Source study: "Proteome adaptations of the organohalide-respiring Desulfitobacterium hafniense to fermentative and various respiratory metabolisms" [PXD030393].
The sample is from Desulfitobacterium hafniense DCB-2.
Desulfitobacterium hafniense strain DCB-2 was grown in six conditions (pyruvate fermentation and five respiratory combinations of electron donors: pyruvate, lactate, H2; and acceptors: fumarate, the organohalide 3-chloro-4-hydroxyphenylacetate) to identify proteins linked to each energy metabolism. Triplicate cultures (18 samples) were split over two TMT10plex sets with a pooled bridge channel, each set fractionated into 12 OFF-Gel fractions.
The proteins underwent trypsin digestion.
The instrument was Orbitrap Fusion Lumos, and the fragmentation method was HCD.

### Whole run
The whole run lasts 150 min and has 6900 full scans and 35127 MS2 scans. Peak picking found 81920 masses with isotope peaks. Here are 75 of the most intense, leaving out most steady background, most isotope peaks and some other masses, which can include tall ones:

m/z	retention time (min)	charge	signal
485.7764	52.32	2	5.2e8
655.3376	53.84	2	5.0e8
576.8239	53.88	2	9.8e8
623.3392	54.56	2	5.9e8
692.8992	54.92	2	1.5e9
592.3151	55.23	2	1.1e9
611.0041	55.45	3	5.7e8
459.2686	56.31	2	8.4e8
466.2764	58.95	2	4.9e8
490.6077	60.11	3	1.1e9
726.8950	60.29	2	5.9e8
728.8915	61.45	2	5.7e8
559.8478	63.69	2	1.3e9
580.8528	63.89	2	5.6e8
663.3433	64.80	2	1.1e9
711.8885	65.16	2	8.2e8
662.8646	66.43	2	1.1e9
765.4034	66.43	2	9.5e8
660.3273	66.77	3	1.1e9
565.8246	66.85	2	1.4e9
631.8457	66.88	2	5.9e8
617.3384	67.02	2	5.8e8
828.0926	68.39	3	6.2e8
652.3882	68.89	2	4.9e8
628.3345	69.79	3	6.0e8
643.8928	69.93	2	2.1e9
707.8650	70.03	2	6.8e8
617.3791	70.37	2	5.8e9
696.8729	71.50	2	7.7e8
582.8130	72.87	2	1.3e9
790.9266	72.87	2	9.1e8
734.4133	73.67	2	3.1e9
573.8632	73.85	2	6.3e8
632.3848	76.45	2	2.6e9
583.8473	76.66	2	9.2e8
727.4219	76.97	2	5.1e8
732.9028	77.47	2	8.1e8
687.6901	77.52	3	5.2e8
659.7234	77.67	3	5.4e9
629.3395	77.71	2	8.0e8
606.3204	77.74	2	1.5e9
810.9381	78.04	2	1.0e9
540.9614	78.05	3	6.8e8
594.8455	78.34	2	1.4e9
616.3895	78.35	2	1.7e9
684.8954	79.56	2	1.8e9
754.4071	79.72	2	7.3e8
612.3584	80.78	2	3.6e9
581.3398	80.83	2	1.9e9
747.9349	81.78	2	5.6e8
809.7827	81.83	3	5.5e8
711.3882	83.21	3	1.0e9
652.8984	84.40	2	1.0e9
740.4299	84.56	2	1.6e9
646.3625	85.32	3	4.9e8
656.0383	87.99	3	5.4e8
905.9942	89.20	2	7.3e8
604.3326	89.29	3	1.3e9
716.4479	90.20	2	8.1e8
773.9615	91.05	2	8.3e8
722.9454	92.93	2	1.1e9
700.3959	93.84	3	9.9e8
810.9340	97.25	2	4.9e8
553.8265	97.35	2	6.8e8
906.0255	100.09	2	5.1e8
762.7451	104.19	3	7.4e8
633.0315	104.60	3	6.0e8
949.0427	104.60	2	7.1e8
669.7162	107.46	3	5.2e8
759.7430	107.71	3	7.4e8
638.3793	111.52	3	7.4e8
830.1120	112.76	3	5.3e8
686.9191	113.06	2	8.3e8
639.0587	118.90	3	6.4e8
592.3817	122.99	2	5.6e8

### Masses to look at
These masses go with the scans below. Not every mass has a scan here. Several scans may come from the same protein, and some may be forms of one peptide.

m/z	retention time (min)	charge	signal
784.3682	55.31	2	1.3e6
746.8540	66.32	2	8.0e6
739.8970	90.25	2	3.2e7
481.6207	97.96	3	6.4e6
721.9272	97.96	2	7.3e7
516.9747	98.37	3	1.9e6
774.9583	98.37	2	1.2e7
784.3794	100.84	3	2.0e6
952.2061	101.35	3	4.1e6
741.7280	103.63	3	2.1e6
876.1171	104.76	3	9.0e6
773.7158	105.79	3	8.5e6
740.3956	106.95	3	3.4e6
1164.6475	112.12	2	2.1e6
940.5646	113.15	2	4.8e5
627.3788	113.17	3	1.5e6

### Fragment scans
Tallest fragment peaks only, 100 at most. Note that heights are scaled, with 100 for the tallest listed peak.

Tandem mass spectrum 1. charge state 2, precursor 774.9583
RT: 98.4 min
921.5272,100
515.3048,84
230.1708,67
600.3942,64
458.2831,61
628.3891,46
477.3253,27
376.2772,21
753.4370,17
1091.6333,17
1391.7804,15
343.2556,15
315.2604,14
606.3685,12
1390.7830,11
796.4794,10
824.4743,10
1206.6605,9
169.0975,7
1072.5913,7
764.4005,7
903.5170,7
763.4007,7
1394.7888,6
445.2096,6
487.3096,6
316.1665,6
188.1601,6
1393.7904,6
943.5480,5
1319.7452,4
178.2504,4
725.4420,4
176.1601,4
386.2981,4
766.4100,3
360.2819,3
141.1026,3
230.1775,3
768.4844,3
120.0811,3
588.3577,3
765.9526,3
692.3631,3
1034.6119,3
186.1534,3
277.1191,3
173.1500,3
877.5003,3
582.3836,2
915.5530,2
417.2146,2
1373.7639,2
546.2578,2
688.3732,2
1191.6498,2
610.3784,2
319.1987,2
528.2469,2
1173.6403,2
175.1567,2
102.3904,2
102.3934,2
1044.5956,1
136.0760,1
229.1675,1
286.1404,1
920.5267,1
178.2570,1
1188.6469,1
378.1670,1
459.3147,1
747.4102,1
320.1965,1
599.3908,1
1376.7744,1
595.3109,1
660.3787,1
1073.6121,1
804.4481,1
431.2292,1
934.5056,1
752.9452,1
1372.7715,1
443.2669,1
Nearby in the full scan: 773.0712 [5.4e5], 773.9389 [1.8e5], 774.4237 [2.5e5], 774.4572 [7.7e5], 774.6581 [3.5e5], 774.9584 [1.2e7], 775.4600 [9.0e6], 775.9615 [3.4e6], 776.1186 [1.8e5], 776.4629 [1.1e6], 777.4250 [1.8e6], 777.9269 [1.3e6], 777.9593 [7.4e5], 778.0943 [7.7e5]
Fragment matches: 120.0811 [Imm-F] | 141.1026 [int. PA-CO] | 169.0975 [int. PA] | 230.1708 [intact tag] | 277.1191 [int. FE] | 286.1404 [int. DGI] | 315.2604 [a1] | 316.1665 [int. PAF] | 343.2556 [b1] | 376.2772 [y1] | 378.1670 [int. FET] | 445.2096 [int. PAFE] | 458.2831 [b2] | 459.3147 [y2-H2O] | 477.3253 [y2] | 487.3096 [a3] | 515.3048 [b3] | 546.2578 [int. PAFET] | 588.3577 [y3-H2O] | 600.3942 [a4] | 606.3685 [y3] | 610.3784 [b4-H2O] | 628.3891 [b4] | 725.4420 [b5] | 753.4370 [y4] | 765.9526 [precursor-H2O^2+] | 768.4844 [a6] | 796.4794 [b6] | 824.4743 [y5] | 903.5170 [y6-H2O] | 915.5530 [a7] | 921.5272 [y6] | 943.5480 [b7] | 1034.6119 [y7] | 1044.5956 [a8] | 1072.5913 [b8] | 1091.6333 [y8] | 1173.6403 [b9] | 1188.6469 [y9-H2O] | 1206.6605 [y9]
Sequence: (tmt)-LDGIPAFETK(tmt)
Reliability: 99%
Other contenders: none
Protein: Radical SAM domain protein (Dhaf_3861, B8FS89)

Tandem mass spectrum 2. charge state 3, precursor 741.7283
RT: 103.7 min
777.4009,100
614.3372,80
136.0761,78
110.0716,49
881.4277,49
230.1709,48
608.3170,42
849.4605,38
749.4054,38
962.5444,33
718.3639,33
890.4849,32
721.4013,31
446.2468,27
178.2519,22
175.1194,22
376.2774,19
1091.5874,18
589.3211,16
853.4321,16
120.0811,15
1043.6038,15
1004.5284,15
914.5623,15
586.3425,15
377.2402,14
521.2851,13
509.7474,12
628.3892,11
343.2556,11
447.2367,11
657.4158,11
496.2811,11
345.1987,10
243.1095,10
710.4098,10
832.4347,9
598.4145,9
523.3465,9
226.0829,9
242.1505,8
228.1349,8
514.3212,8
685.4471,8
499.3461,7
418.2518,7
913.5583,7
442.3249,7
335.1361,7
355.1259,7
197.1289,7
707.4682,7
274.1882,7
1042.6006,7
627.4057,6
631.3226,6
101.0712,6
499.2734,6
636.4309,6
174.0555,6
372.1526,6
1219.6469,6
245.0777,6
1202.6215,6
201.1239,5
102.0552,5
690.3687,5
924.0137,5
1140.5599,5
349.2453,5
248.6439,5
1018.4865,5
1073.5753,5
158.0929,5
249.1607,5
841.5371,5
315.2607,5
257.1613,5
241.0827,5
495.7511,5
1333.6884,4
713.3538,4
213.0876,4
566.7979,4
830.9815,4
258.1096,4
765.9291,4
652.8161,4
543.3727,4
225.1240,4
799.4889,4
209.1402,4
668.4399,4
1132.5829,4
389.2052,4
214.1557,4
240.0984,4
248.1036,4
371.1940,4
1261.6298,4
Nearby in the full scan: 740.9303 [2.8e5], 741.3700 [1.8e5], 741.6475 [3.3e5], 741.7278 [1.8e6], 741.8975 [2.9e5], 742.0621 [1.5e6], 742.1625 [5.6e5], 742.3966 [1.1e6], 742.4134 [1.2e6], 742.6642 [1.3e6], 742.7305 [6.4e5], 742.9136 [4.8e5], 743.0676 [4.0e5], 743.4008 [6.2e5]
Fragment matches: 101.0712 [Imm-Q] | 102.0552 [Imm-E] | 136.0761 [Imm-Y] | 158.0929 [y1-NH3] | 175.1194 [y1] | 201.1239 [int. IS] | 214.1557 [int. LQ-CO] | 228.1349 [int. LN] | 230.1709 [intact tag] | 240.0984 [int. QE-H2O] | 242.1505 [int. LQ] | 243.1095 [int. NQ] | 248.1036 [int. GW(kyn)] | 257.1613 [y2-NH3] | 258.1096 [int. QE] | 274.1882 [y2] | 335.1361 [int. SGW(kyn)] | 345.1987 [b1] | 371.1940 [int. QEL] | 372.1526 [int. NQE] | 418.2518 [a2] | 446.2468 [b2] | 447.2367 [y3-NH3] | 521.2851 [y4] | 586.3425 [a4] | 608.3170 [y5] | 614.3372 [b4] | 721.4013 [y6] | 749.4054 [a5] | 777.4009 [b5] | 832.4347 [y7-NH3] | 849.4605 [y7] | 890.4849 [b6] | 962.5444 [y8] | 1004.5284 [b7] | 1073.5753 [y9-H2O] | 1091.5874 [y9] | 1132.5829 [b8] | 1202.6215 [y10-NH3] | 1219.6469 [y10] | 1261.6298 [b9] | 1333.6884 [y11]
Sequence: (tmt)-DTPAYLNQELQISGW(kyn)VR
Reliability: 90%
Other contenders: none
Protein: Asparagine--tRNA ligase (asnS, Q24MK1)

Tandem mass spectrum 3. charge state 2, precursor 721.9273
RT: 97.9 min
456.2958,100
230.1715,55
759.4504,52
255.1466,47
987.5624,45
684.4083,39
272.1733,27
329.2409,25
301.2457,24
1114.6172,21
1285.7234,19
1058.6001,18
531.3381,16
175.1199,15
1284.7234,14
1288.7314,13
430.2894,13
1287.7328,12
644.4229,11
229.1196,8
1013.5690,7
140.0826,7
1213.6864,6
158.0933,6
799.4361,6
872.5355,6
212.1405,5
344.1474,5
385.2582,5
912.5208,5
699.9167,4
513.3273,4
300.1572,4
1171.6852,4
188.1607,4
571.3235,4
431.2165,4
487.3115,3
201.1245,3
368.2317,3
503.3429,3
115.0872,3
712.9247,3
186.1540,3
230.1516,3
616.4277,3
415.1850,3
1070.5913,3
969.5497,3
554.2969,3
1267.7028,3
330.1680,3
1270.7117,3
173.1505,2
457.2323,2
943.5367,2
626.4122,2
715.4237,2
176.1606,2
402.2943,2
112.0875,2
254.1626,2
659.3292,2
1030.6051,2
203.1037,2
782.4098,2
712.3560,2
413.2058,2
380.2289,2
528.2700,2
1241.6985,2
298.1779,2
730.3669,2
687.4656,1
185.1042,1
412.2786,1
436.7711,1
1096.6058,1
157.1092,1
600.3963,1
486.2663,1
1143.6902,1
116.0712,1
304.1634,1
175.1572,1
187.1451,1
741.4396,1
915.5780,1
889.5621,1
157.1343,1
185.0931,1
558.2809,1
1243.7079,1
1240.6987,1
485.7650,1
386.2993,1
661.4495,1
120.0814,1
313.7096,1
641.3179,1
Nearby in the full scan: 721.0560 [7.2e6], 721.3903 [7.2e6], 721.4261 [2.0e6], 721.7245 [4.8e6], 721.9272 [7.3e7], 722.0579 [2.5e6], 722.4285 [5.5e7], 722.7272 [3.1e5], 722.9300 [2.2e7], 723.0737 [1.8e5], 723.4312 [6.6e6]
Fragment matches: 112.0875 [Imm-R-NH3] | 157.1092 [y1-H2O] | 158.0933 [y1-NH3] | 175.1199 [y1] | 185.0931 [int. TT-H2O] | 201.1245 [int. LD-CO] | 203.1037 [int. TT] | 229.1196 [int. LD] | 230.1715 [intact tag] | 254.1626 [y2-H2O] | 255.1466 [y2-NH3] | 272.1733 [y2] | 300.1572 [int. LDA] | 301.2457 [a1] | 329.2409 [b1] | 330.1680 [int. TLD] | 344.1474 [int. DLD] | 368.2317 [y3-NH3] | 385.2582 [y3] | 402.2943 [a2] | 412.2786 [b2-H2O] | 415.1850 [int. DLDA] | 430.2894 [b2] | 431.2165 [int. TTLD] | 456.2958 [y4] | 457.2323 [int. LDLD] | 503.3429 [a3] | 513.3273 [b3-H2O] | 531.3381 [b3] | 554.2969 [y5-NH3] | 571.3235 [y5] | 616.4277 [a4] | 626.4122 [b4-H2O] | 644.4229 [b4] | 684.4083 [y6] | 712.9247 [precursor-H2O^2+] | 741.4396 [b5-H2O] | 759.4504 [b5] | 782.4098 [y7-NH3] | 799.4361 [y7] | 872.5355 [b6] | 912.5208 [y8] | 969.5497 [b7-H2O] | 987.5624 [b7] | 1013.5690 [y9] | 1030.6051 [a8] | 1058.6001 [b8] | 1096.6058 [y10-H2O] | 1114.6172 [y10] | 1143.6902 [a9] | 1171.6852 [b9]
Sequence: (tmt)-VTTLDLDALPR
Reliability: 99%
Other contenders: none
Protein: Asparagine--tRNA ligase (asnS, Q24MK1)

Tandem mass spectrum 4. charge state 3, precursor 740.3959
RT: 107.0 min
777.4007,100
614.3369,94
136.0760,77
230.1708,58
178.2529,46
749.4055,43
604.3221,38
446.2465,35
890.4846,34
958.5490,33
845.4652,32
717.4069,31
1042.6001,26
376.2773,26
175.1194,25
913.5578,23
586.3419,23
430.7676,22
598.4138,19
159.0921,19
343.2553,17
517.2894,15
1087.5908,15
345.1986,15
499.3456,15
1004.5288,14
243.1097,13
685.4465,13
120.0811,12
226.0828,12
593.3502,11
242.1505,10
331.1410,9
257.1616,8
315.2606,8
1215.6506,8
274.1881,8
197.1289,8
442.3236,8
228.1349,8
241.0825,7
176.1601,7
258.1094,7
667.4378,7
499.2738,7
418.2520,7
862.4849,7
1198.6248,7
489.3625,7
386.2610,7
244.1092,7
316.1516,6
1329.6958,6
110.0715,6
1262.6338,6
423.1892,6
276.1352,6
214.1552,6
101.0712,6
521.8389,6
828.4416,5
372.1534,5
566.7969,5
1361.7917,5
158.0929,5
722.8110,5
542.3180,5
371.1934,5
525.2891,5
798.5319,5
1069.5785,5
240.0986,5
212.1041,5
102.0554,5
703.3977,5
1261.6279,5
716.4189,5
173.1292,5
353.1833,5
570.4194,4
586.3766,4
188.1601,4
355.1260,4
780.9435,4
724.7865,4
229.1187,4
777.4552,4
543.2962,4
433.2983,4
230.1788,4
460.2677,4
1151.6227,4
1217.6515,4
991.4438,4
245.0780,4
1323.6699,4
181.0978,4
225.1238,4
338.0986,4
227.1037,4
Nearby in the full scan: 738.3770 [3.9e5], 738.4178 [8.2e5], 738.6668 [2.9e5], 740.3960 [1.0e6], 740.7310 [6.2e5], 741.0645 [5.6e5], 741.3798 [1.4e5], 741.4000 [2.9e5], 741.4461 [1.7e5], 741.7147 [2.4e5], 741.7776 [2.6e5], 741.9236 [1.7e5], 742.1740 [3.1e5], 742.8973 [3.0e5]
Relative to scan 2, this peptide measures about 4.00 Da lighter. Shared peaks include scan 2's b2, b4, b5, b6, b7, b9, y1 and y2. Moved by the same mass: scan 2's y4 to 517.2894, y5 to 604.3221, y6 to 717.4069, y7 to 845.4652, y8 to 958.5490.
Fragment matches: 101.0712 [Imm-Q] | 102.0554 [Imm-E] | 136.0760 [Imm-Y] | 158.0929 [y1-NH3] | 159.0921 [Imm-W] | 175.1194 [y1] | 214.1552 [int. LQ-CO] | 228.1349 [int. LN] | 230.1708 [intact tag] | 240.0986 [int. QE-H2O] | 242.1505 [int. LQ] | 243.1097 [int. NQ] | 244.1092 [int. GW] | 257.1616 [y2-NH3] | 258.1094 [int. QE] | 274.1881 [y2] | 331.1410 [int. SGW] | 345.1986 [b1] | 353.1833 [int. QEL-H2O] | 371.1934 [int. QEL] | 372.1534 [int. NQE] | 418.2520 [a2] | 446.2465 [b2] | 460.2677 [y3] | 517.2894 [y4] | 525.2891 [b3-H2O] | 543.2962 [b3] | 586.3419 [a4] | 604.3221 [y5] | 614.3369 [b4] | 717.4069 [y6] | 749.4055 [a5] | 777.4007 [b5] | 828.4416 [y7-NH3] | 845.4652 [y7] | 862.4849 [a6] | 890.4846 [b6] | 958.5490 [y8] | 1004.5288 [b7] | 1069.5785 [y9-H2O] | 1087.5908 [y9] | 1198.6248 [y10-NH3] | 1215.6506 [y10] | 1261.6279 [b9] | 1262.6338 [b9 M+1] | 1329.6958 [y11]
Sequence: (tmt)-DTPAYLNQELQISGWVR
Reliability: 99%
Other contenders: none
Protein: Asparagine--tRNA ligase (asnS, Q24MK1)

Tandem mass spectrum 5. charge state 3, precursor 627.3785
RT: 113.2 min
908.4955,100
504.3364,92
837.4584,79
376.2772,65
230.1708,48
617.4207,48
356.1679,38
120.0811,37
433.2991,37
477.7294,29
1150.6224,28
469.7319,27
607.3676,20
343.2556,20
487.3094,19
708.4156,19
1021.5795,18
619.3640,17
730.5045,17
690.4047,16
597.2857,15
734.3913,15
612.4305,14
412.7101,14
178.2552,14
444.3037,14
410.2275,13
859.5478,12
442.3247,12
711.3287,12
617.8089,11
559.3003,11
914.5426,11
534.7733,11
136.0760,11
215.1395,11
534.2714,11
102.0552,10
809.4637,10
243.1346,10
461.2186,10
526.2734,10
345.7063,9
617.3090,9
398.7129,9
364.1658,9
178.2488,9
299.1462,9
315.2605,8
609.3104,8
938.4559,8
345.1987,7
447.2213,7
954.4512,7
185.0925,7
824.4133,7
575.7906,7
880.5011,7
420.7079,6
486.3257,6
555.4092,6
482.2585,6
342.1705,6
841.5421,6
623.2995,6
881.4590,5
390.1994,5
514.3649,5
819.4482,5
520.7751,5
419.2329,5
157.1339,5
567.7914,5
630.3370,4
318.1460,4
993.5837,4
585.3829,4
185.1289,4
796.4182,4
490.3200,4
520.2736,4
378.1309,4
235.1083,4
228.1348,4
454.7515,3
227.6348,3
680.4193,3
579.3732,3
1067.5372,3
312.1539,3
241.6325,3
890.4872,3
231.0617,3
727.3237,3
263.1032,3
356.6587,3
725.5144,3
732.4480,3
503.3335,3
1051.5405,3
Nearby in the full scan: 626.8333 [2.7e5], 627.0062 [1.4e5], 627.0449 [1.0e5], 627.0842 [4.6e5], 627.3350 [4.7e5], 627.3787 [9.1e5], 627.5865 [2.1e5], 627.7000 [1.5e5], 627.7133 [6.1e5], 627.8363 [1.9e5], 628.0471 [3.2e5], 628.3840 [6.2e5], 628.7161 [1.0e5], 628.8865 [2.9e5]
Fragment matches: 102.0552 [Imm-E] | 136.0760 [Imm-Y] | 157.1339 [int. AI-CO] | 185.1289 [int. AI] | 215.1395 [int. IE-CO] | 230.1708 [intact tag] | 243.1346 [int. IE] | 315.2605 [a1] | 343.2556 [b1] | 376.2772 [y1] | 444.3037 [b2] | 486.3257 [y2-H2O] | 487.3094 [y2-NH3] | 504.3364 [y2] | 579.3732 [a3] | 607.3676 [b3] | 617.4207 [y3] | 680.4193 [a4] | 690.4047 [b4-H2O] | 708.4156 [b4] | 730.5045 [y4] | 809.4637 [a5] | 819.4482 [b5-H2O] | 837.4584 [b5] | 841.5421 [y5-H2O] | 859.5478 [y5] | 880.5011 [a6] | 890.4872 [b6-H2O] | 908.4955 [b6] | 993.5837 [a7] | 1021.5795 [b7] | 1150.6224 [b8]
Sequence: (tmt)-LTYTEAIEILQK(tmt)
Reliability: 99%
Other contenders: none
Protein: Asparagine--tRNA ligase (asnS, Q24MK1)

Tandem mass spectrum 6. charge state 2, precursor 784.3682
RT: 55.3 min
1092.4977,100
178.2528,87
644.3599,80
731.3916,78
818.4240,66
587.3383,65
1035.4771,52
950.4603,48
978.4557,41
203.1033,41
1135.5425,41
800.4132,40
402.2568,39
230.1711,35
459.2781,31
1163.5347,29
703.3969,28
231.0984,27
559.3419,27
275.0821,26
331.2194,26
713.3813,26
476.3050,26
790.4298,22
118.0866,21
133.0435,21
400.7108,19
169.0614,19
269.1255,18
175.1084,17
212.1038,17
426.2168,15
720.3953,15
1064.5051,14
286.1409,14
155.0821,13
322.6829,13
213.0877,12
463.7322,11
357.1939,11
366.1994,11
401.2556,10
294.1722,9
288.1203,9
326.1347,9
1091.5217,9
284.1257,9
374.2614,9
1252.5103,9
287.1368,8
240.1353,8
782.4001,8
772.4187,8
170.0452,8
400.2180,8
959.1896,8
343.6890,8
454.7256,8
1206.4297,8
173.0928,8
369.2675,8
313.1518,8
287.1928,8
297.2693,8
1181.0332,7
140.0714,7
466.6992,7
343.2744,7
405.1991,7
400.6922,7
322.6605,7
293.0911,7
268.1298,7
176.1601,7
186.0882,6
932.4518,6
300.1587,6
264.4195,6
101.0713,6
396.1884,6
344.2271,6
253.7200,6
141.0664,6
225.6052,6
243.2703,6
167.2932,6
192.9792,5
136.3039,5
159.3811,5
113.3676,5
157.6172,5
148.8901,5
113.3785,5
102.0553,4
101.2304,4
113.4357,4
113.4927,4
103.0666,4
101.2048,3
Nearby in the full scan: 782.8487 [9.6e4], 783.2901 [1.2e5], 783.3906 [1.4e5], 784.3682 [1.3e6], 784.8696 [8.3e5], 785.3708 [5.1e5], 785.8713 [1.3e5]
Fragment matches: 101.0713 [Imm-Q] | 102.0553 [Imm-E] | 118.0866 [y1] | 133.0435 [Imm-C(cam)] | 155.0821 [int. AT-H2O] | 173.0928 [int. AT] | 175.1084 [y2] | 186.0882 [int. GQ] | 203.1033 [int. TE-CO] | 213.0877 [int. TE-H2O] | 230.1711 [intact tag] | 231.0984 [int. TE] | 275.0821 [int. C(cam)GG] | 286.1409 [y3-H2O] | 287.1368 [int. GGAT] | 288.1203 [int. TEG] | 331.2194 [b1] | 374.2614 [a2] | 402.2568 [b2] | 405.1991 [y4] | 459.2781 [b3] | 559.3419 [a4] | 587.3383 [b4] | 644.3599 [b5] | 703.3969 [a6] | 713.3813 [b6-H2O] | 731.3916 [b6] | 790.4298 [a7] | 800.4132 [b7-H2O] | 818.4240 [b7] | 950.4603 [a8] | 978.4557 [b8] | 1035.4771 [b9] | 1064.5051 [a10] | 1092.4977 [b10] | 1135.5425 [a11] | 1163.5347 [b11]
Sequence: (tmt)-TAGQGSSC(cam)GGATEGV
Reliability: 99%
Other contenders: none
Protein: Radical SAM domain protein (Dhaf_3861, B8FS89)

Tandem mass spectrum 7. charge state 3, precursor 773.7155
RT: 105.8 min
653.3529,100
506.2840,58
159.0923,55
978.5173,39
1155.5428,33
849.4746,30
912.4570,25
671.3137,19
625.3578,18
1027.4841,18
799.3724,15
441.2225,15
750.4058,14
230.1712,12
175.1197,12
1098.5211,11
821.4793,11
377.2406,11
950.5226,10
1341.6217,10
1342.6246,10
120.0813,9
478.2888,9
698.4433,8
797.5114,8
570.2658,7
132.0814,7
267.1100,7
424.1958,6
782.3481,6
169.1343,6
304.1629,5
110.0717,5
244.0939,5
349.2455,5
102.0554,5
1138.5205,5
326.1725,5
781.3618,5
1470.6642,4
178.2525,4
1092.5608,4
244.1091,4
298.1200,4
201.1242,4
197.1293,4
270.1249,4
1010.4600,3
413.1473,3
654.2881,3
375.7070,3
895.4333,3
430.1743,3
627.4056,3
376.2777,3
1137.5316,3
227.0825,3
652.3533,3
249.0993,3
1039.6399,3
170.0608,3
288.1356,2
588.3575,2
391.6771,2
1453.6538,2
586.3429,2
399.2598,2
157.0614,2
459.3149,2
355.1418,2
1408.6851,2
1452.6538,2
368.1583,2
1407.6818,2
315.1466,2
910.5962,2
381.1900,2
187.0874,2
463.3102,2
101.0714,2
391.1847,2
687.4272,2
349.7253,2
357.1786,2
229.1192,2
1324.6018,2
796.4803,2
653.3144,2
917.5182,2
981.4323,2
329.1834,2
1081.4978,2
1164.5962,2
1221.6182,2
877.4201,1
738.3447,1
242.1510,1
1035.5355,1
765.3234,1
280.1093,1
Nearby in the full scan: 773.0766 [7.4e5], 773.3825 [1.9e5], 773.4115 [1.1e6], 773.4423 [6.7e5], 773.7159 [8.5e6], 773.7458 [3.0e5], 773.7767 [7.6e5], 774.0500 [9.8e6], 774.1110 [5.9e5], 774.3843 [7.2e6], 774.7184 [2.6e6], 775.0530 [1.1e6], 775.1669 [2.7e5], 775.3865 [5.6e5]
Fragment matches: 101.0714 [Imm-Q] | 102.0554 [Imm-E] | 110.0717 [Imm-H] | 120.0813 [Imm-F] | 159.0923 [Imm-W] | 169.1343 [int. PV-CO] | 175.1197 [y1] | 197.1293 [int. PV] | 201.1242 [int. VE-CO] | 229.1192 [int. VE] | 230.1712 [intact tag] | 242.1510 [int. LQ] | 244.0939 [int. GAD] | 244.1091 [int. WG] | 249.0993 [int. EH-H2O] | 267.1100 [int. EH] | 304.1629 [y2] | 315.1466 [int. WGA] | 326.1725 [int. PVE] | 349.2455 [a1] | 357.1786 [int. DLQ] | 368.1583 [int. TEH] | 377.2406 [b1] | 391.1847 [y6-H2O^2+] | 391.6771 [y6-NH3^2+] | 424.1958 [y3-NH3] | 430.1743 [int. WGAD] | 441.2225 [y3] | 478.2888 [a2] | 506.2840 [b2] | 570.2658 [y4] | 625.3578 [a3] | 653.3529 [b3] | 654.2881 [y5-NH3] | 671.3137 [y5] | 750.4058 [b4] | 781.3618 [y6-H2O] | 782.3481 [y6-NH3] | 799.3724 [y6] | 821.4793 [a5] | 849.4746 [b5] | 895.4333 [y7-NH3] | 912.4570 [y7] | 950.5226 [a6] | 978.5173 [b6] | 1010.4600 [y8-NH3] | 1027.4841 [y8] | 1081.4978 [y9-NH3] | 1098.5211 [y9] | 1137.5316 [y10-H2O] | 1138.5205 [y10-NH3] | 1155.5428 [y10] | 1164.5962 [b7] | 1221.6182 [b8] | 1324.6018 [y11-NH3] | 1341.6217 [y11] | 1342.6246 [y11 M+1] | 1407.6818 [b10] | 1408.6851 [b10 M+1] | 1452.6538 [y12-H2O] | 1453.6538 [y12-H2O M+1] | 1470.6642 [y12]
Sequence: (tmt)-FEFPVEWGADLQTEHER
Reliability: 99%
Other contenders: none
Protein: Asparagine--tRNA ligase (asnS, Q24MK1)

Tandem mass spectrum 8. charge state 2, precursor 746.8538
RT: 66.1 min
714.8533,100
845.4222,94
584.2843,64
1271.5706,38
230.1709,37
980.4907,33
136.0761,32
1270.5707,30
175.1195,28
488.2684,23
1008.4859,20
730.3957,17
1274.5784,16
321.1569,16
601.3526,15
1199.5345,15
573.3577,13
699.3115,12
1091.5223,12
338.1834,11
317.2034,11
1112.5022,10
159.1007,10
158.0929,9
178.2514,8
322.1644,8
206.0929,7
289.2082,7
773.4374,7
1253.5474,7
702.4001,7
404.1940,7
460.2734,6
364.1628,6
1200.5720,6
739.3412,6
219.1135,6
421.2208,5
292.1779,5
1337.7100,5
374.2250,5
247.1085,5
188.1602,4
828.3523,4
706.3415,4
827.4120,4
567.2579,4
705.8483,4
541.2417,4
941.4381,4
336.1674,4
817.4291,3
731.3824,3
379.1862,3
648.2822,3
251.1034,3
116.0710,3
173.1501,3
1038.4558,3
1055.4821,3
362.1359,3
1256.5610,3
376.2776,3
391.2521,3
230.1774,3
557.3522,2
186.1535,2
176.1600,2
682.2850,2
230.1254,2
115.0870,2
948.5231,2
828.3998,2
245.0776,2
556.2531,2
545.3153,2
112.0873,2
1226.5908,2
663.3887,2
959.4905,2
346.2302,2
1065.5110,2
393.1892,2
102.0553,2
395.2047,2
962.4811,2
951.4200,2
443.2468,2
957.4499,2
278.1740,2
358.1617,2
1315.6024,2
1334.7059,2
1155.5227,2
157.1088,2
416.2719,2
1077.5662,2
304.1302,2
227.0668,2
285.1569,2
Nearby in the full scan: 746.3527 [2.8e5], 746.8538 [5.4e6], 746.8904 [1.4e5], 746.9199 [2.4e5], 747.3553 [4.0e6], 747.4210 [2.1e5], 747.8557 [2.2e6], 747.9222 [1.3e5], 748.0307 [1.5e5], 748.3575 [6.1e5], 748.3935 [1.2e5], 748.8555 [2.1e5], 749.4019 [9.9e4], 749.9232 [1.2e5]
Fragment matches: 102.0553 [Imm-E] | 112.0873 [Imm-R-NH3] | 136.0761 [Imm-Y] | 157.1088 [y1-H2O] | 158.0929 [y1-NH3] | 175.1195 [y1] | 230.1709 [intact tag] | 285.1569 [int. GNL] | 289.2082 [a1] | 317.2034 [b1] | 321.1569 [y2-NH3] | 338.1834 [y2] | 346.2302 [a2] | 358.1617 [int. LED] | 374.2250 [b2] | 421.2208 [y3-CH4SO] | 460.2734 [a3] | 488.2684 [b3] | 573.3577 [a4] | 584.2843 [y4-CH4SO] | 601.3526 [b4] | 648.2822 [y4] | 699.3115 [y5-CH4SO] | 702.4001 [a5] | 714.8533 [precursor-CH4SO^2+] | 730.3957 [b5] | 817.4291 [a6] | 827.4120 [b6-H2O] | 828.3523 [y6-CH4SO] | 828.3998 [b6-NH3] | 845.4222 [b6] | 941.4381 [y7-CH4SO] | 980.4907 [a7] | 1008.4859 [b7] | 1055.4821 [y8-CH4SO] | 1091.5223 [b8-CH4SO] | 1112.5022 [y9-CH4SO] | 1155.5227 [b8]
Sequence: (tmt)-SGNLEDYM(ox)YR
Reliability: 99%
Other contenders: none
Protein: Radical SAM domain protein (Dhaf_3861, B8FS89)

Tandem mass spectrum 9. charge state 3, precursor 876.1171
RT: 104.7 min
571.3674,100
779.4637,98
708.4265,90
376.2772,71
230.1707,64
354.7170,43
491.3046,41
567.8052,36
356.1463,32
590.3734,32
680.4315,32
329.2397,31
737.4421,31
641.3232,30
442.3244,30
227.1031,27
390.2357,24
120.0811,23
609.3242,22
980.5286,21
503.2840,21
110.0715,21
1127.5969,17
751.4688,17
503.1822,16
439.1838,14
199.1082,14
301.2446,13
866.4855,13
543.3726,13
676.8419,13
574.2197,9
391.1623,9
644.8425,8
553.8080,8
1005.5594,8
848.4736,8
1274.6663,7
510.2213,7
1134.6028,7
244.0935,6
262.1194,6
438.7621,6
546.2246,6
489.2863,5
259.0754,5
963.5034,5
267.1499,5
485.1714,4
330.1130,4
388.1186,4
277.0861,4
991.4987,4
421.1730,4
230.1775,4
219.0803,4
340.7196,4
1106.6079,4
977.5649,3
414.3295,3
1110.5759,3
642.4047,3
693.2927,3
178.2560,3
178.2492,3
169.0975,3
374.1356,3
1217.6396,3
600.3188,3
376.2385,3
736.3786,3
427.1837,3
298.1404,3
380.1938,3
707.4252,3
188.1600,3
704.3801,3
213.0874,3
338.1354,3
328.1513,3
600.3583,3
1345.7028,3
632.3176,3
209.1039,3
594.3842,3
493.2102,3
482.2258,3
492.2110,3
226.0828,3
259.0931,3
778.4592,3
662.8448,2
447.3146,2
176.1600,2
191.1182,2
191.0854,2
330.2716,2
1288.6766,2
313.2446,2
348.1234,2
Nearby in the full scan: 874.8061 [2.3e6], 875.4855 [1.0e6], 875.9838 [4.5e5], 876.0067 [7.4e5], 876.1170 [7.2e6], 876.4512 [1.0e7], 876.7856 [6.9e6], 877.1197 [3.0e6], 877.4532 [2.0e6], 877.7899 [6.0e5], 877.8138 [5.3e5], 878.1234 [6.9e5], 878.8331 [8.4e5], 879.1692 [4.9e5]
Fragment matches: 110.0715 [Imm-H] | 120.0811 [Imm-F] | 169.0975 [int. AP] | 191.0854 [int. M(ox)A-CO] | 199.1082 [int. PE-CO] | 209.1039 [int. HA] | 219.0803 [int. M(ox)A] | 226.0828 [int. NE-H2O] | 227.1031 [int. PE] | 230.1707 [intact tag] | 244.0935 [int. NE] | 259.0754 [int. EM(ox)-H2O] | 259.0931 [int. EE] | 262.1194 [int. FN] | 277.0861 [int. EM(ox)] | 298.1404 [int. APE] | 301.2446 [a1] | 329.2397 [b1] | 330.1130 [int. EM(ox)A-H2O] | 338.1354 [int. PEE-H2O] | 348.1234 [int. EM(ox)A] | 354.7170 [b4^2+] | 356.1463 [int. PEE] | 376.2772 [y1] | 380.1938 [int. LEH] | 390.2357 [b5^2+] | 391.1623 [int. FNE] | 414.3295 [a2] | 427.1837 [int. APEE] | 438.7621 [b6^2+] | 442.3244 [b2] | 491.3046 [y2] | 503.1822 [int. PEEM(ox)] | 503.2840 [b7^2+] | 543.3726 [a3] | 567.8052 [b8^2+] | 571.3674 [b3] | 574.2197 [int. PEEM(ox)A] | 590.3734 [y3] | 632.3176 [b9-H2O^2+] | 641.3232 [b9^2+] | 676.8419 [b10^2+] | 680.4315 [a4] | 708.4265 [b4] | 737.4421 [y4] | 751.4688 [a5] | 779.4637 [b5] | 848.4736 [y5-H2O] | 866.4855 [y5] | 963.5034 [y6-NH3] | 977.5649 [a7] | 980.5286 [y6] | 1005.5594 [b7] | 1106.6079 [a8] | 1110.5759 [y7-NH3] | 1127.5969 [y7] | 1134.6028 [b8] | 1217.6396 [b9-CH4SO] | 1274.6663 [y8] | 1288.6766 [b10-CH4SO] | 1345.7028 [y9]
Sequence: (tmt)-VLEHAPEEM(ox)AFFNEFVDK(tmt)
Reliability: 99%
Other contenders: none
Protein: Asparagine--tRNA ligase (asnS, Q24MK1)

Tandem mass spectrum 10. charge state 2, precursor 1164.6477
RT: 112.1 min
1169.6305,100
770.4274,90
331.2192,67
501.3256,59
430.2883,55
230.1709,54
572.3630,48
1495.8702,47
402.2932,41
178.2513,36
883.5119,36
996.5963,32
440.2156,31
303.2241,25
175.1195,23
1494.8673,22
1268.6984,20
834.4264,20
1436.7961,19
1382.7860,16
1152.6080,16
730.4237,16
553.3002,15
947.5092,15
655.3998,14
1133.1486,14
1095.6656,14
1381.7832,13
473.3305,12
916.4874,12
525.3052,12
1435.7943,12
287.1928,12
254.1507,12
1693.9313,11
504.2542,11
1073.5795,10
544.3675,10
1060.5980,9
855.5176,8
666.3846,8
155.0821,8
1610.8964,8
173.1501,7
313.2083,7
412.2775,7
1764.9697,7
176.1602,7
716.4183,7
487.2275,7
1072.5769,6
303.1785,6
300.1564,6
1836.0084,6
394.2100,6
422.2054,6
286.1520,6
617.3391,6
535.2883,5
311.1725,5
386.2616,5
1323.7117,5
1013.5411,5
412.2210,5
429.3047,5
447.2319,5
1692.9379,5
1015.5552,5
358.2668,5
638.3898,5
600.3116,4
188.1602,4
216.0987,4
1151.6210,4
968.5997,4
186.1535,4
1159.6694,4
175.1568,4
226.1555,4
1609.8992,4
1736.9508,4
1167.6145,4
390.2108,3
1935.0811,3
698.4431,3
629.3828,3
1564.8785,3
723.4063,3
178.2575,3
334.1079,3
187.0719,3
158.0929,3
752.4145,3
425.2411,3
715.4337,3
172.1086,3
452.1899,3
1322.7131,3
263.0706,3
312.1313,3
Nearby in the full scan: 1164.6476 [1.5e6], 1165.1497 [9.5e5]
Fragment matches: 155.0821 [int. PG] | 158.0929 [y1-NH3] | 175.1195 [y1] | 187.0719 [int. GE] | 216.0987 [int. SQ] | 230.1709 [intact tag] | 254.1507 [int. VPG] | 263.0706 [int. M(ox)D] | 286.1520 [y2-NH3] | 300.1564 [int. GEI] | 303.1785 [y2] | 303.2241 [a1] | 311.1725 [int. PGVG] | 331.2192 [b1] | 334.1079 [int. AM(ox)D] | 390.2108 [y3] | 402.2932 [a2] | 412.2775 [b2-H2O] | 430.2883 [b2] | 440.2156 [int. PGVGE] | 447.2319 [y4] | 473.3305 [a3] | 487.2275 [y5-NH3] | 501.3256 [b3] | 504.2542 [y5] | 544.3675 [a4] | 553.3002 [int. PGVGEI] | 572.3630 [b4] | 600.3116 [y6-NH3] | 617.3391 [y6] | 655.3998 [b5-CH4SO] | 730.4237 [y7] | 770.4274 [b6-CH4SO] | 834.4264 [b6] | 883.5119 [b7-CH4SO] | 916.4874 [y9] | 947.5092 [b7] | 996.5963 [b8-CH4SO] | 1015.5552 [y10] | 1060.5980 [b8] | 1072.5769 [y11] | 1095.6656 [b9-CH4SO] | 1151.6210 [y12-H2O] | 1152.6080 [y12-NH3] | 1159.6694 [b9] | 1169.6305 [y12] | 1268.6984 [y13] | 1381.7832 [y14] | 1382.7860 [y14 M+1] | 1494.8673 [y15] | 1609.8992 [y16] | 1692.9379 [y17-CH4SO] | 1693.9313 [b15-H2O]
Sequence: (tmt)-TVAAM(ox)DLLVPGVGEIIGGSQR
Reliability: 99%
Other contenders: none
Protein: Asparagine--tRNA ligase (asnS, Q24MK1)

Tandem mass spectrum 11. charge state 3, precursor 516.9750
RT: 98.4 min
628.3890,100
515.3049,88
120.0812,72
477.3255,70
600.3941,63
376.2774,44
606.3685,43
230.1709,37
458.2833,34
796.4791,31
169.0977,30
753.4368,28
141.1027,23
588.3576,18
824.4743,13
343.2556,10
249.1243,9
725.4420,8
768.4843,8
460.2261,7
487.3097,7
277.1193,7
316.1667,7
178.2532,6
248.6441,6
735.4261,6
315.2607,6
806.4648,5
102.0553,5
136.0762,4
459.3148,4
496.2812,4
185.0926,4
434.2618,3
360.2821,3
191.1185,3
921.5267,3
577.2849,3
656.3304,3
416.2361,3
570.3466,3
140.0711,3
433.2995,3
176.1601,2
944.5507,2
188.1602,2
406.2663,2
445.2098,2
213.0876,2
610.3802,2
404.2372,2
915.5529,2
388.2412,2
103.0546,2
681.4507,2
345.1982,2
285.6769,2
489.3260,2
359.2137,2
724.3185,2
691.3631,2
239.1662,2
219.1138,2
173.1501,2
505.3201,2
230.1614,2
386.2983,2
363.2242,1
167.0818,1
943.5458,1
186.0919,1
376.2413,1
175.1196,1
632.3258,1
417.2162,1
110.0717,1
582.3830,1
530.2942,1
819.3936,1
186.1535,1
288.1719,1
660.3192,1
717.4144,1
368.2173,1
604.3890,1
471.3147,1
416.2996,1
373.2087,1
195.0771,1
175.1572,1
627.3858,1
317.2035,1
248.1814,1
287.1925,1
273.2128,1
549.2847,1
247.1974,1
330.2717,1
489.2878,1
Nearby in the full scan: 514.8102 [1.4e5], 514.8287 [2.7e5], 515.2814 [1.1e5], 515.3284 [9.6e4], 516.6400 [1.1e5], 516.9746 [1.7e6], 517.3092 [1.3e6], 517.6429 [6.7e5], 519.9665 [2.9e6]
The same neutral mass as scan 1, in a different charge state and at about the same time. The peaks in common include that scan's b6, b7, y1, y2, y3, y4, y5 and y6.
Fragment matches: 102.0553 [Imm-E] | 120.0812 [Imm-F] | 141.1027 [int. PA-CO] | 169.0977 [int. PA] | 191.1185 [int. AF-CO] | 219.1138 [int. AF] | 230.1614 [y2-H2O^2+] | 230.1709 [intact tag] | 239.1662 [y2^2+] | 249.1243 [int. FE-CO] | 277.1193 [int. FE] | 315.2607 [a1] | 316.1667 [int. PAF] | 343.2556 [b1] | 368.2173 [y4-H2O^2+] | 376.2774 [y1] | 445.2098 [int. PAFE] | 458.2833 [b2] | 459.3148 [y2-H2O] | 477.3255 [y2] | 487.3097 [a3] | 515.3049 [b3] | 588.3576 [y3-H2O] | 600.3941 [a4] | 606.3685 [y3] | 610.3802 [b4-H2O] | 628.3890 [b4] | 725.4420 [b5] | 735.4261 [y4-H2O] | 753.4368 [y4] | 768.4843 [a6] | 796.4791 [b6] | 806.4648 [y5-H2O] | 824.4743 [y5] | 915.5529 [a7] | 921.5267 [y6] | 943.5458 [b7]
Sequence: (tmt)-LDGIPAFETK(tmt)
Reliability: 99%
Other contenders: none
Protein: Radical SAM domain protein (Dhaf_3861, B8FS89)

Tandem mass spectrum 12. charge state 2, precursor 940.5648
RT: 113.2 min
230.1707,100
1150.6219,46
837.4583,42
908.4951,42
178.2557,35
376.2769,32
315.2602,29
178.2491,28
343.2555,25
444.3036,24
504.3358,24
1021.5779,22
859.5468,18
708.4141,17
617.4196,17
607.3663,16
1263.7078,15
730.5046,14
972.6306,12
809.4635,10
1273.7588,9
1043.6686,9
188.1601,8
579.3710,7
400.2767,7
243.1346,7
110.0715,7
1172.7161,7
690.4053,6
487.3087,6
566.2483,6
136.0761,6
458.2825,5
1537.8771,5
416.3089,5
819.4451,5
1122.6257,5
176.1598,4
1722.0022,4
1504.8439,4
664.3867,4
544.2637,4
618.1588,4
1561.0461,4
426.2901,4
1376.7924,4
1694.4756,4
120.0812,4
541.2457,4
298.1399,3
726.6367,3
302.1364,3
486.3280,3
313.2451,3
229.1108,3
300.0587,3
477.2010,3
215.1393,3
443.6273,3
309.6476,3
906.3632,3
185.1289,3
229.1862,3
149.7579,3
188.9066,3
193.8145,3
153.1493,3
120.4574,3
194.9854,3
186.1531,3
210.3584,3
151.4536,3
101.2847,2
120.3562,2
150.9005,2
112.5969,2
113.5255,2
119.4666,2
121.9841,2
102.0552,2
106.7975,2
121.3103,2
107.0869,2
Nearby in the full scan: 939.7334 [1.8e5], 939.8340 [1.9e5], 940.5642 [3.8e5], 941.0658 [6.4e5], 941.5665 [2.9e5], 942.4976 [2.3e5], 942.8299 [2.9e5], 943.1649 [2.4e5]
Same neutral mass as scan 5, in a different charge state and at about the same time. Shared peaks include scan 5's b6, b7, b8, y1, y2, y3, y4 and y5.
Fragment matches: 102.0552 [Imm-E] | 136.0761 [Imm-Y] | 185.1289 [int. AI] | 215.1393 [int. IE-CO] | 230.1707 [intact tag] | 243.1346 [int. IE] | 302.1364 [int. TEA] | 315.2602 [a1] | 343.2555 [b1] | 376.2769 [y1] | 416.3089 [a2] | 426.2901 [b2-H2O] | 444.3036 [b2] | 486.3280 [y2-H2O] | 487.3087 [y2-NH3] | 504.3358 [y2] | 579.3710 [a3] | 607.3663 [b3] | 617.4196 [y3] | 690.4053 [b4-H2O] | 708.4141 [b4] | 730.5046 [y4] | 809.4635 [a5] | 819.4451 [b5-H2O] | 837.4583 [b5] | 859.5468 [y5] | 908.4951 [b6] | 972.6306 [y6] | 1021.5779 [b7] | 1043.6686 [y7] | 1122.6257 [a8] | 1150.6219 [b8] | 1172.7161 [y8] | 1263.7078 [b9] | 1273.7588 [y9] | 1376.7924 [b10] | 1504.8439 [b11] | 1537.8771 [y11]
Sequence: (tmt)-LTYTEAIEILQK(tmt)
Reliability: 99%
Other contenders: none
Protein: Asparagine--tRNA ligase (asnS, Q24MK1)

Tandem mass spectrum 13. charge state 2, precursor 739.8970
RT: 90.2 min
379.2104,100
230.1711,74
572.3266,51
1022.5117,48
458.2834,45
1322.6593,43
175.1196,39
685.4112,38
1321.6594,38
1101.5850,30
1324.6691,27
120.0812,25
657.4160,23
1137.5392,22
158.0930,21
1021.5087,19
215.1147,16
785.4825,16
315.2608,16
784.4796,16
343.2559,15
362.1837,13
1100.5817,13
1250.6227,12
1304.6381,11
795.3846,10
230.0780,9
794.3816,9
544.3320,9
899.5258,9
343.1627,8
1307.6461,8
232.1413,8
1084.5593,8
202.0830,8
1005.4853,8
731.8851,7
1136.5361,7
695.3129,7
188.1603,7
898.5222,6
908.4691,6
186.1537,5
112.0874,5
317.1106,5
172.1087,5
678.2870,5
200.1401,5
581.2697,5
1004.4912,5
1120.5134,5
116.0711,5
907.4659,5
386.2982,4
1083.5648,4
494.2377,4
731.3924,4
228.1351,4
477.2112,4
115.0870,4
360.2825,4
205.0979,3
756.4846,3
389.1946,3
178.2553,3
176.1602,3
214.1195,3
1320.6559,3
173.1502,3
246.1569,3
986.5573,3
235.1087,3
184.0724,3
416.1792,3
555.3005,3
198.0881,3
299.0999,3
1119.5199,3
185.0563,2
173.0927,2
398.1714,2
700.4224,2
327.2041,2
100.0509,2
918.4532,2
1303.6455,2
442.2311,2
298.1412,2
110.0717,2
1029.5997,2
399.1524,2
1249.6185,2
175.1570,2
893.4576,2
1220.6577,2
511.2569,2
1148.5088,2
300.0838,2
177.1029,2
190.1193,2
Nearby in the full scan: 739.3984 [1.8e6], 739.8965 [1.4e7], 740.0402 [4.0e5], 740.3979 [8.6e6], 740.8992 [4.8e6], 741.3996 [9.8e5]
Fragment matches: 112.0874 [Imm-R-NH3] | 120.0812 [Imm-F] | 158.0930 [y1-NH3] | 175.1196 [y1] | 177.1029 [int. FG-CO] | 184.0724 [int. NS-H2O] | 200.1401 [int. NI-CO] | 202.0830 [int. NS] | 205.0979 [int. FG] | 214.1195 [int. VN] | 215.1147 [y2-NH3] | 228.1351 [int. NI] | 230.0780 [int. DN] | 230.1711 [intact tag] | 232.1413 [y2] | 299.0999 [int. NSD-H2O] | 315.2608 [a1] | 317.1106 [int. NSD] | 327.2041 [int. NIV] | 343.1627 [int. DNI] | 343.2559 [b1] | 362.1837 [y3-NH3] | 379.2104 [y3] | 416.1792 [int. VNSD] | 442.2311 [int. DNIV] | 458.2834 [b2] | 477.2112 [y4-NH3] | 494.2377 [y4] | 511.2569 [y9^2+] | 544.3320 [a3] | 555.3005 [b3-NH3] | 572.3266 [b3] | 581.2697 [y5] | 657.4160 [a4] | 678.2870 [y6-NH3] | 685.4112 [b4] | 695.3129 [y6] | 756.4846 [a5] | 784.4796 [b5] | 785.4825 [b5 M+1] | 794.3816 [y7] | 898.5222 [b6] | 907.4659 [y8] | 1004.4912 [y9-NH3] | 1021.5087 [y9] | 1083.5648 [b8-NH3] | 1100.5817 [b8] | 1119.5199 [y10-NH3] | 1136.5361 [y10]
Sequence: (tmt)-LDNIVNSDFGR
Reliability: 99%
Other contenders: none
Protein: Asparagine--tRNA ligase (asnS, Q24MK1)

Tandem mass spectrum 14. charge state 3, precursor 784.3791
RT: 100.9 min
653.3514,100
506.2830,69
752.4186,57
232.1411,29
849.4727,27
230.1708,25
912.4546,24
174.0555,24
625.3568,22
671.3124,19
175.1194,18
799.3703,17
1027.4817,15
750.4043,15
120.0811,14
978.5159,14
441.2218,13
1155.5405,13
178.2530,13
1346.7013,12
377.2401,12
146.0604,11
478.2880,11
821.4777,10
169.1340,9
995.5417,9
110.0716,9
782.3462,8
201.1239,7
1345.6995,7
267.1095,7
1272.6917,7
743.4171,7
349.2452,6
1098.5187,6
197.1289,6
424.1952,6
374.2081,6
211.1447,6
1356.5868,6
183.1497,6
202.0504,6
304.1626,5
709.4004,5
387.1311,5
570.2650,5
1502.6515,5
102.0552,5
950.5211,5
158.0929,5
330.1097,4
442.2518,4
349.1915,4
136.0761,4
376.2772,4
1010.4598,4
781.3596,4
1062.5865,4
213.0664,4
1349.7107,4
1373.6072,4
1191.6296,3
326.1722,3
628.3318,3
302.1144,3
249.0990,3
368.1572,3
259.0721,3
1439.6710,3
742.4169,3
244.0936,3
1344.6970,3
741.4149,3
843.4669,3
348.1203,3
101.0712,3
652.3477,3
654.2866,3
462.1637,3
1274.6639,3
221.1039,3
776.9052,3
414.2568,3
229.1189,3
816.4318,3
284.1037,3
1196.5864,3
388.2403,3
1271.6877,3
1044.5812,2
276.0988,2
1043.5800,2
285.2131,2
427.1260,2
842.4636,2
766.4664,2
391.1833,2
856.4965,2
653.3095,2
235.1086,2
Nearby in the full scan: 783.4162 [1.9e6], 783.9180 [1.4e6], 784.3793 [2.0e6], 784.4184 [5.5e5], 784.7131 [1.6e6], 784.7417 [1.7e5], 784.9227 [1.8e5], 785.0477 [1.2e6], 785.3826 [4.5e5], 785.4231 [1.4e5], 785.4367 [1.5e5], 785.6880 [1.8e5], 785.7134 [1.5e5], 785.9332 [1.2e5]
Against scan 7, this peptide measures about 31.99 Da heavier. Shared peaks include that scan's y3, y4, y5, y6, y7, y8, y9 and y10. Shifted by that mass: scan 7's b7 to 1196.5864, b10 to 1439.6710, y11 to 1373.6072, y12 to 1502.6515.
Fragment matches: 101.0712 [Imm-Q] | 102.0552 [Imm-E] | 110.0716 [Imm-H] | 120.0811 [Imm-F] | 158.0929 [y1-NH3] | 169.1340 [int. PV-CO] | 175.1194 [y1] | 197.1289 [int. PV] | 201.1239 [int. VE-CO] | 229.1189 [int. VE] | 230.1708 [intact tag] | 244.0936 [int. GAD] | 249.0990 [int. EH-H2O] | 267.1095 [int. EH] | 276.0988 [int. W(diox)G] | 304.1626 [y2] | 326.1722 [int. PVE] | 330.1097 [int. EW(diox)-H2O] | 348.1203 [int. EW(diox)] | 349.2452 [a1] | 368.1572 [int. TEH] | 377.2401 [b1] | 391.1833 [y6-H2O^2+] | 424.1952 [y3-NH3] | 441.2218 [y3] | 462.1637 [int. W(diox)GAD] | 478.2880 [a2] | 506.2830 [b2] | 570.2650 [y4] | 625.3568 [a3] | 653.3514 [b3] | 654.2866 [y5-NH3] | 671.3124 [y5] | 750.4043 [b4] | 781.3596 [y6-H2O] | 782.3462 [y6-NH3] | 799.3703 [y6] | 821.4777 [a5] | 849.4727 [b5] | 912.4546 [y7] | 950.5211 [a6] | 978.5159 [b6] | 1010.4598 [y8-NH3] | 1027.4817 [y8] | 1098.5187 [y9] | 1155.5405 [y10] | 1196.5864 [b7] | 1356.5868 [y11-NH3] | 1373.6072 [y11] | 1439.6710 [b10] | 1502.6515 [y12]
Sequence: (tmt)-FEFPVEW(diox)GADLQTEHER
Reliability: 90%
Other contenders: none
Protein: Asparagine--tRNA ligase (asnS, Q24MK1)

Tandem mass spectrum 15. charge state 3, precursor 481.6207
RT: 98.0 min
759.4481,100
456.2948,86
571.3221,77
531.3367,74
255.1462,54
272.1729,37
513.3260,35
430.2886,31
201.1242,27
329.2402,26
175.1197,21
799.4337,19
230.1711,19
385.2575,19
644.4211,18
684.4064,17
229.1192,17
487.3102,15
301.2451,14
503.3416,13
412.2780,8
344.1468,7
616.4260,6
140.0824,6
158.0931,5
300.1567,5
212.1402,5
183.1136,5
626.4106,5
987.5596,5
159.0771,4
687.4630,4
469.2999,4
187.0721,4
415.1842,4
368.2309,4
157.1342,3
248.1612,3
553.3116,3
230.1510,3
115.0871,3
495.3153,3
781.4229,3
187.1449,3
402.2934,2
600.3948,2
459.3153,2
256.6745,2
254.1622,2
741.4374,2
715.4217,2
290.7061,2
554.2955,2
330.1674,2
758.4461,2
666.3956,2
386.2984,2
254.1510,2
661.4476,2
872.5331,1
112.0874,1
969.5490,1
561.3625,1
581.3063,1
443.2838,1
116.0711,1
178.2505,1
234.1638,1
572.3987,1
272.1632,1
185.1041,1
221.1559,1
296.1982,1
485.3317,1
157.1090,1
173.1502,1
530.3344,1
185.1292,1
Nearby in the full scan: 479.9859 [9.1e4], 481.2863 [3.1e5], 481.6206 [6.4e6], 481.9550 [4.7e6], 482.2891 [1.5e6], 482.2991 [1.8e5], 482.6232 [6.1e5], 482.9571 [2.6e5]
Same neutral mass as scan 3, in a different charge state and at about the same time. The peaks in common include scan 3's b7, y1, y2, y3, y4, y5, y6 and y7.
Fragment matches: 112.0874 [Imm-R-NH3] | 157.1090 [y1-H2O] | 157.1342 [int. AL-CO] | 158.0931 [y1-NH3] | 159.0771 [int. DA-CO] | 175.1197 [y1] | 185.1292 [int. AL] | 187.0721 [int. DA] | 201.1242 [int. LD-CO] | 229.1192 [int. LD] | 230.1711 [intact tag] | 254.1622 [y2-H2O] | 255.1462 [y2-NH3] | 272.1729 [y2] | 300.1567 [int. LDA] | 301.2451 [a1] | 329.2402 [b1] | 330.1674 [int. TLD] | 344.1468 [int. DLD] | 368.2309 [y3-NH3] | 385.2575 [y3] | 402.2934 [a2] | 412.2780 [b2-H2O] | 415.1842 [int. DLDA] | 430.2886 [b2] | 456.2948 [y4] | 503.3416 [a3] | 513.3260 [b3-H2O] | 531.3367 [b3] | 553.3116 [y5-H2O] | 554.2955 [y5-NH3] | 571.3221 [y5] | 616.4260 [a4] | 626.4106 [b4-H2O] | 644.4211 [b4] | 666.3956 [y6-H2O] | 684.4064 [y6] | 741.4374 [b5-H2O] | 759.4481 [b5] | 781.4229 [y7-H2O] | 799.4337 [y7] | 872.5331 [b6] | 969.5490 [b7-H2O] | 987.5596 [b7]
Sequence: (tmt)-VTTLDLDALPR
Reliability: 99%
Other contenders: none
Protein: Asparagine--tRNA ligase (asnS, Q24MK1)

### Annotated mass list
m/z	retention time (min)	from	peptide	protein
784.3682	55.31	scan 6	(tmt)-TAGQGSSC(cam)GGATEGV	Radical SAM domain protein (B8FS89)
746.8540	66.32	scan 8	(tmt)-SGNLEDYM(ox)YR	Radical SAM domain protein (B8FS89)
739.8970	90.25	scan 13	(tmt)-LDNIVNSDFGR	asnS
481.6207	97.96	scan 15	(tmt)-VTTLDLDALPR	asnS
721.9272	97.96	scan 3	(tmt)-VTTLDLDALPR	asnS
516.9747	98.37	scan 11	(tmt)-LDGIPAFETK(tmt)	Radical SAM domain protein (B8FS89)
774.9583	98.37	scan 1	(tmt)-LDGIPAFETK(tmt)	Radical SAM domain protein (B8FS89)
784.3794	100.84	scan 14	(tmt)-FEFPVEW(diox)GADLQTEHER	asnS
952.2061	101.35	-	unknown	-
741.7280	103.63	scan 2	(tmt)-DTPAYLNQELQISGW(kyn)VR	asnS
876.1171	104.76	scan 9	(tmt)-VLEHAPEEM(ox)AFFNEFVDK(tmt)	asnS
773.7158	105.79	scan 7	(tmt)-FEFPVEWGADLQTEHER	asnS
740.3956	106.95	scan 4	(tmt)-DTPAYLNQELQISGWVR	asnS
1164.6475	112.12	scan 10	(tmt)-TVAAM(ox)DLLVPGVGEIIGGSQR	asnS
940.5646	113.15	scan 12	(tmt)-LTYTEAIEILQK(tmt)	asnS
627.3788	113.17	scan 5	(tmt)-LTYTEAIEILQK(tmt)	asnS

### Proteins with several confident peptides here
- Scans 1, 6, 8 and 11: 3 peptides of Radical SAM domain protein (Dhaf_3861, B8FS89). These scans cover residues 9-18, 235-244 and 313-327 of its 327 residues.
- Scans 2, 3, 4, 5, 7, 9, 10, 12, 13, 14 and 15: 7 peptides of Asparagine--tRNA ligase (asnS, Q24MK1). These scans cover residues 12-28, 176-186, 274-291, 297-319, 324-340 and 373-393 of its 463 residues.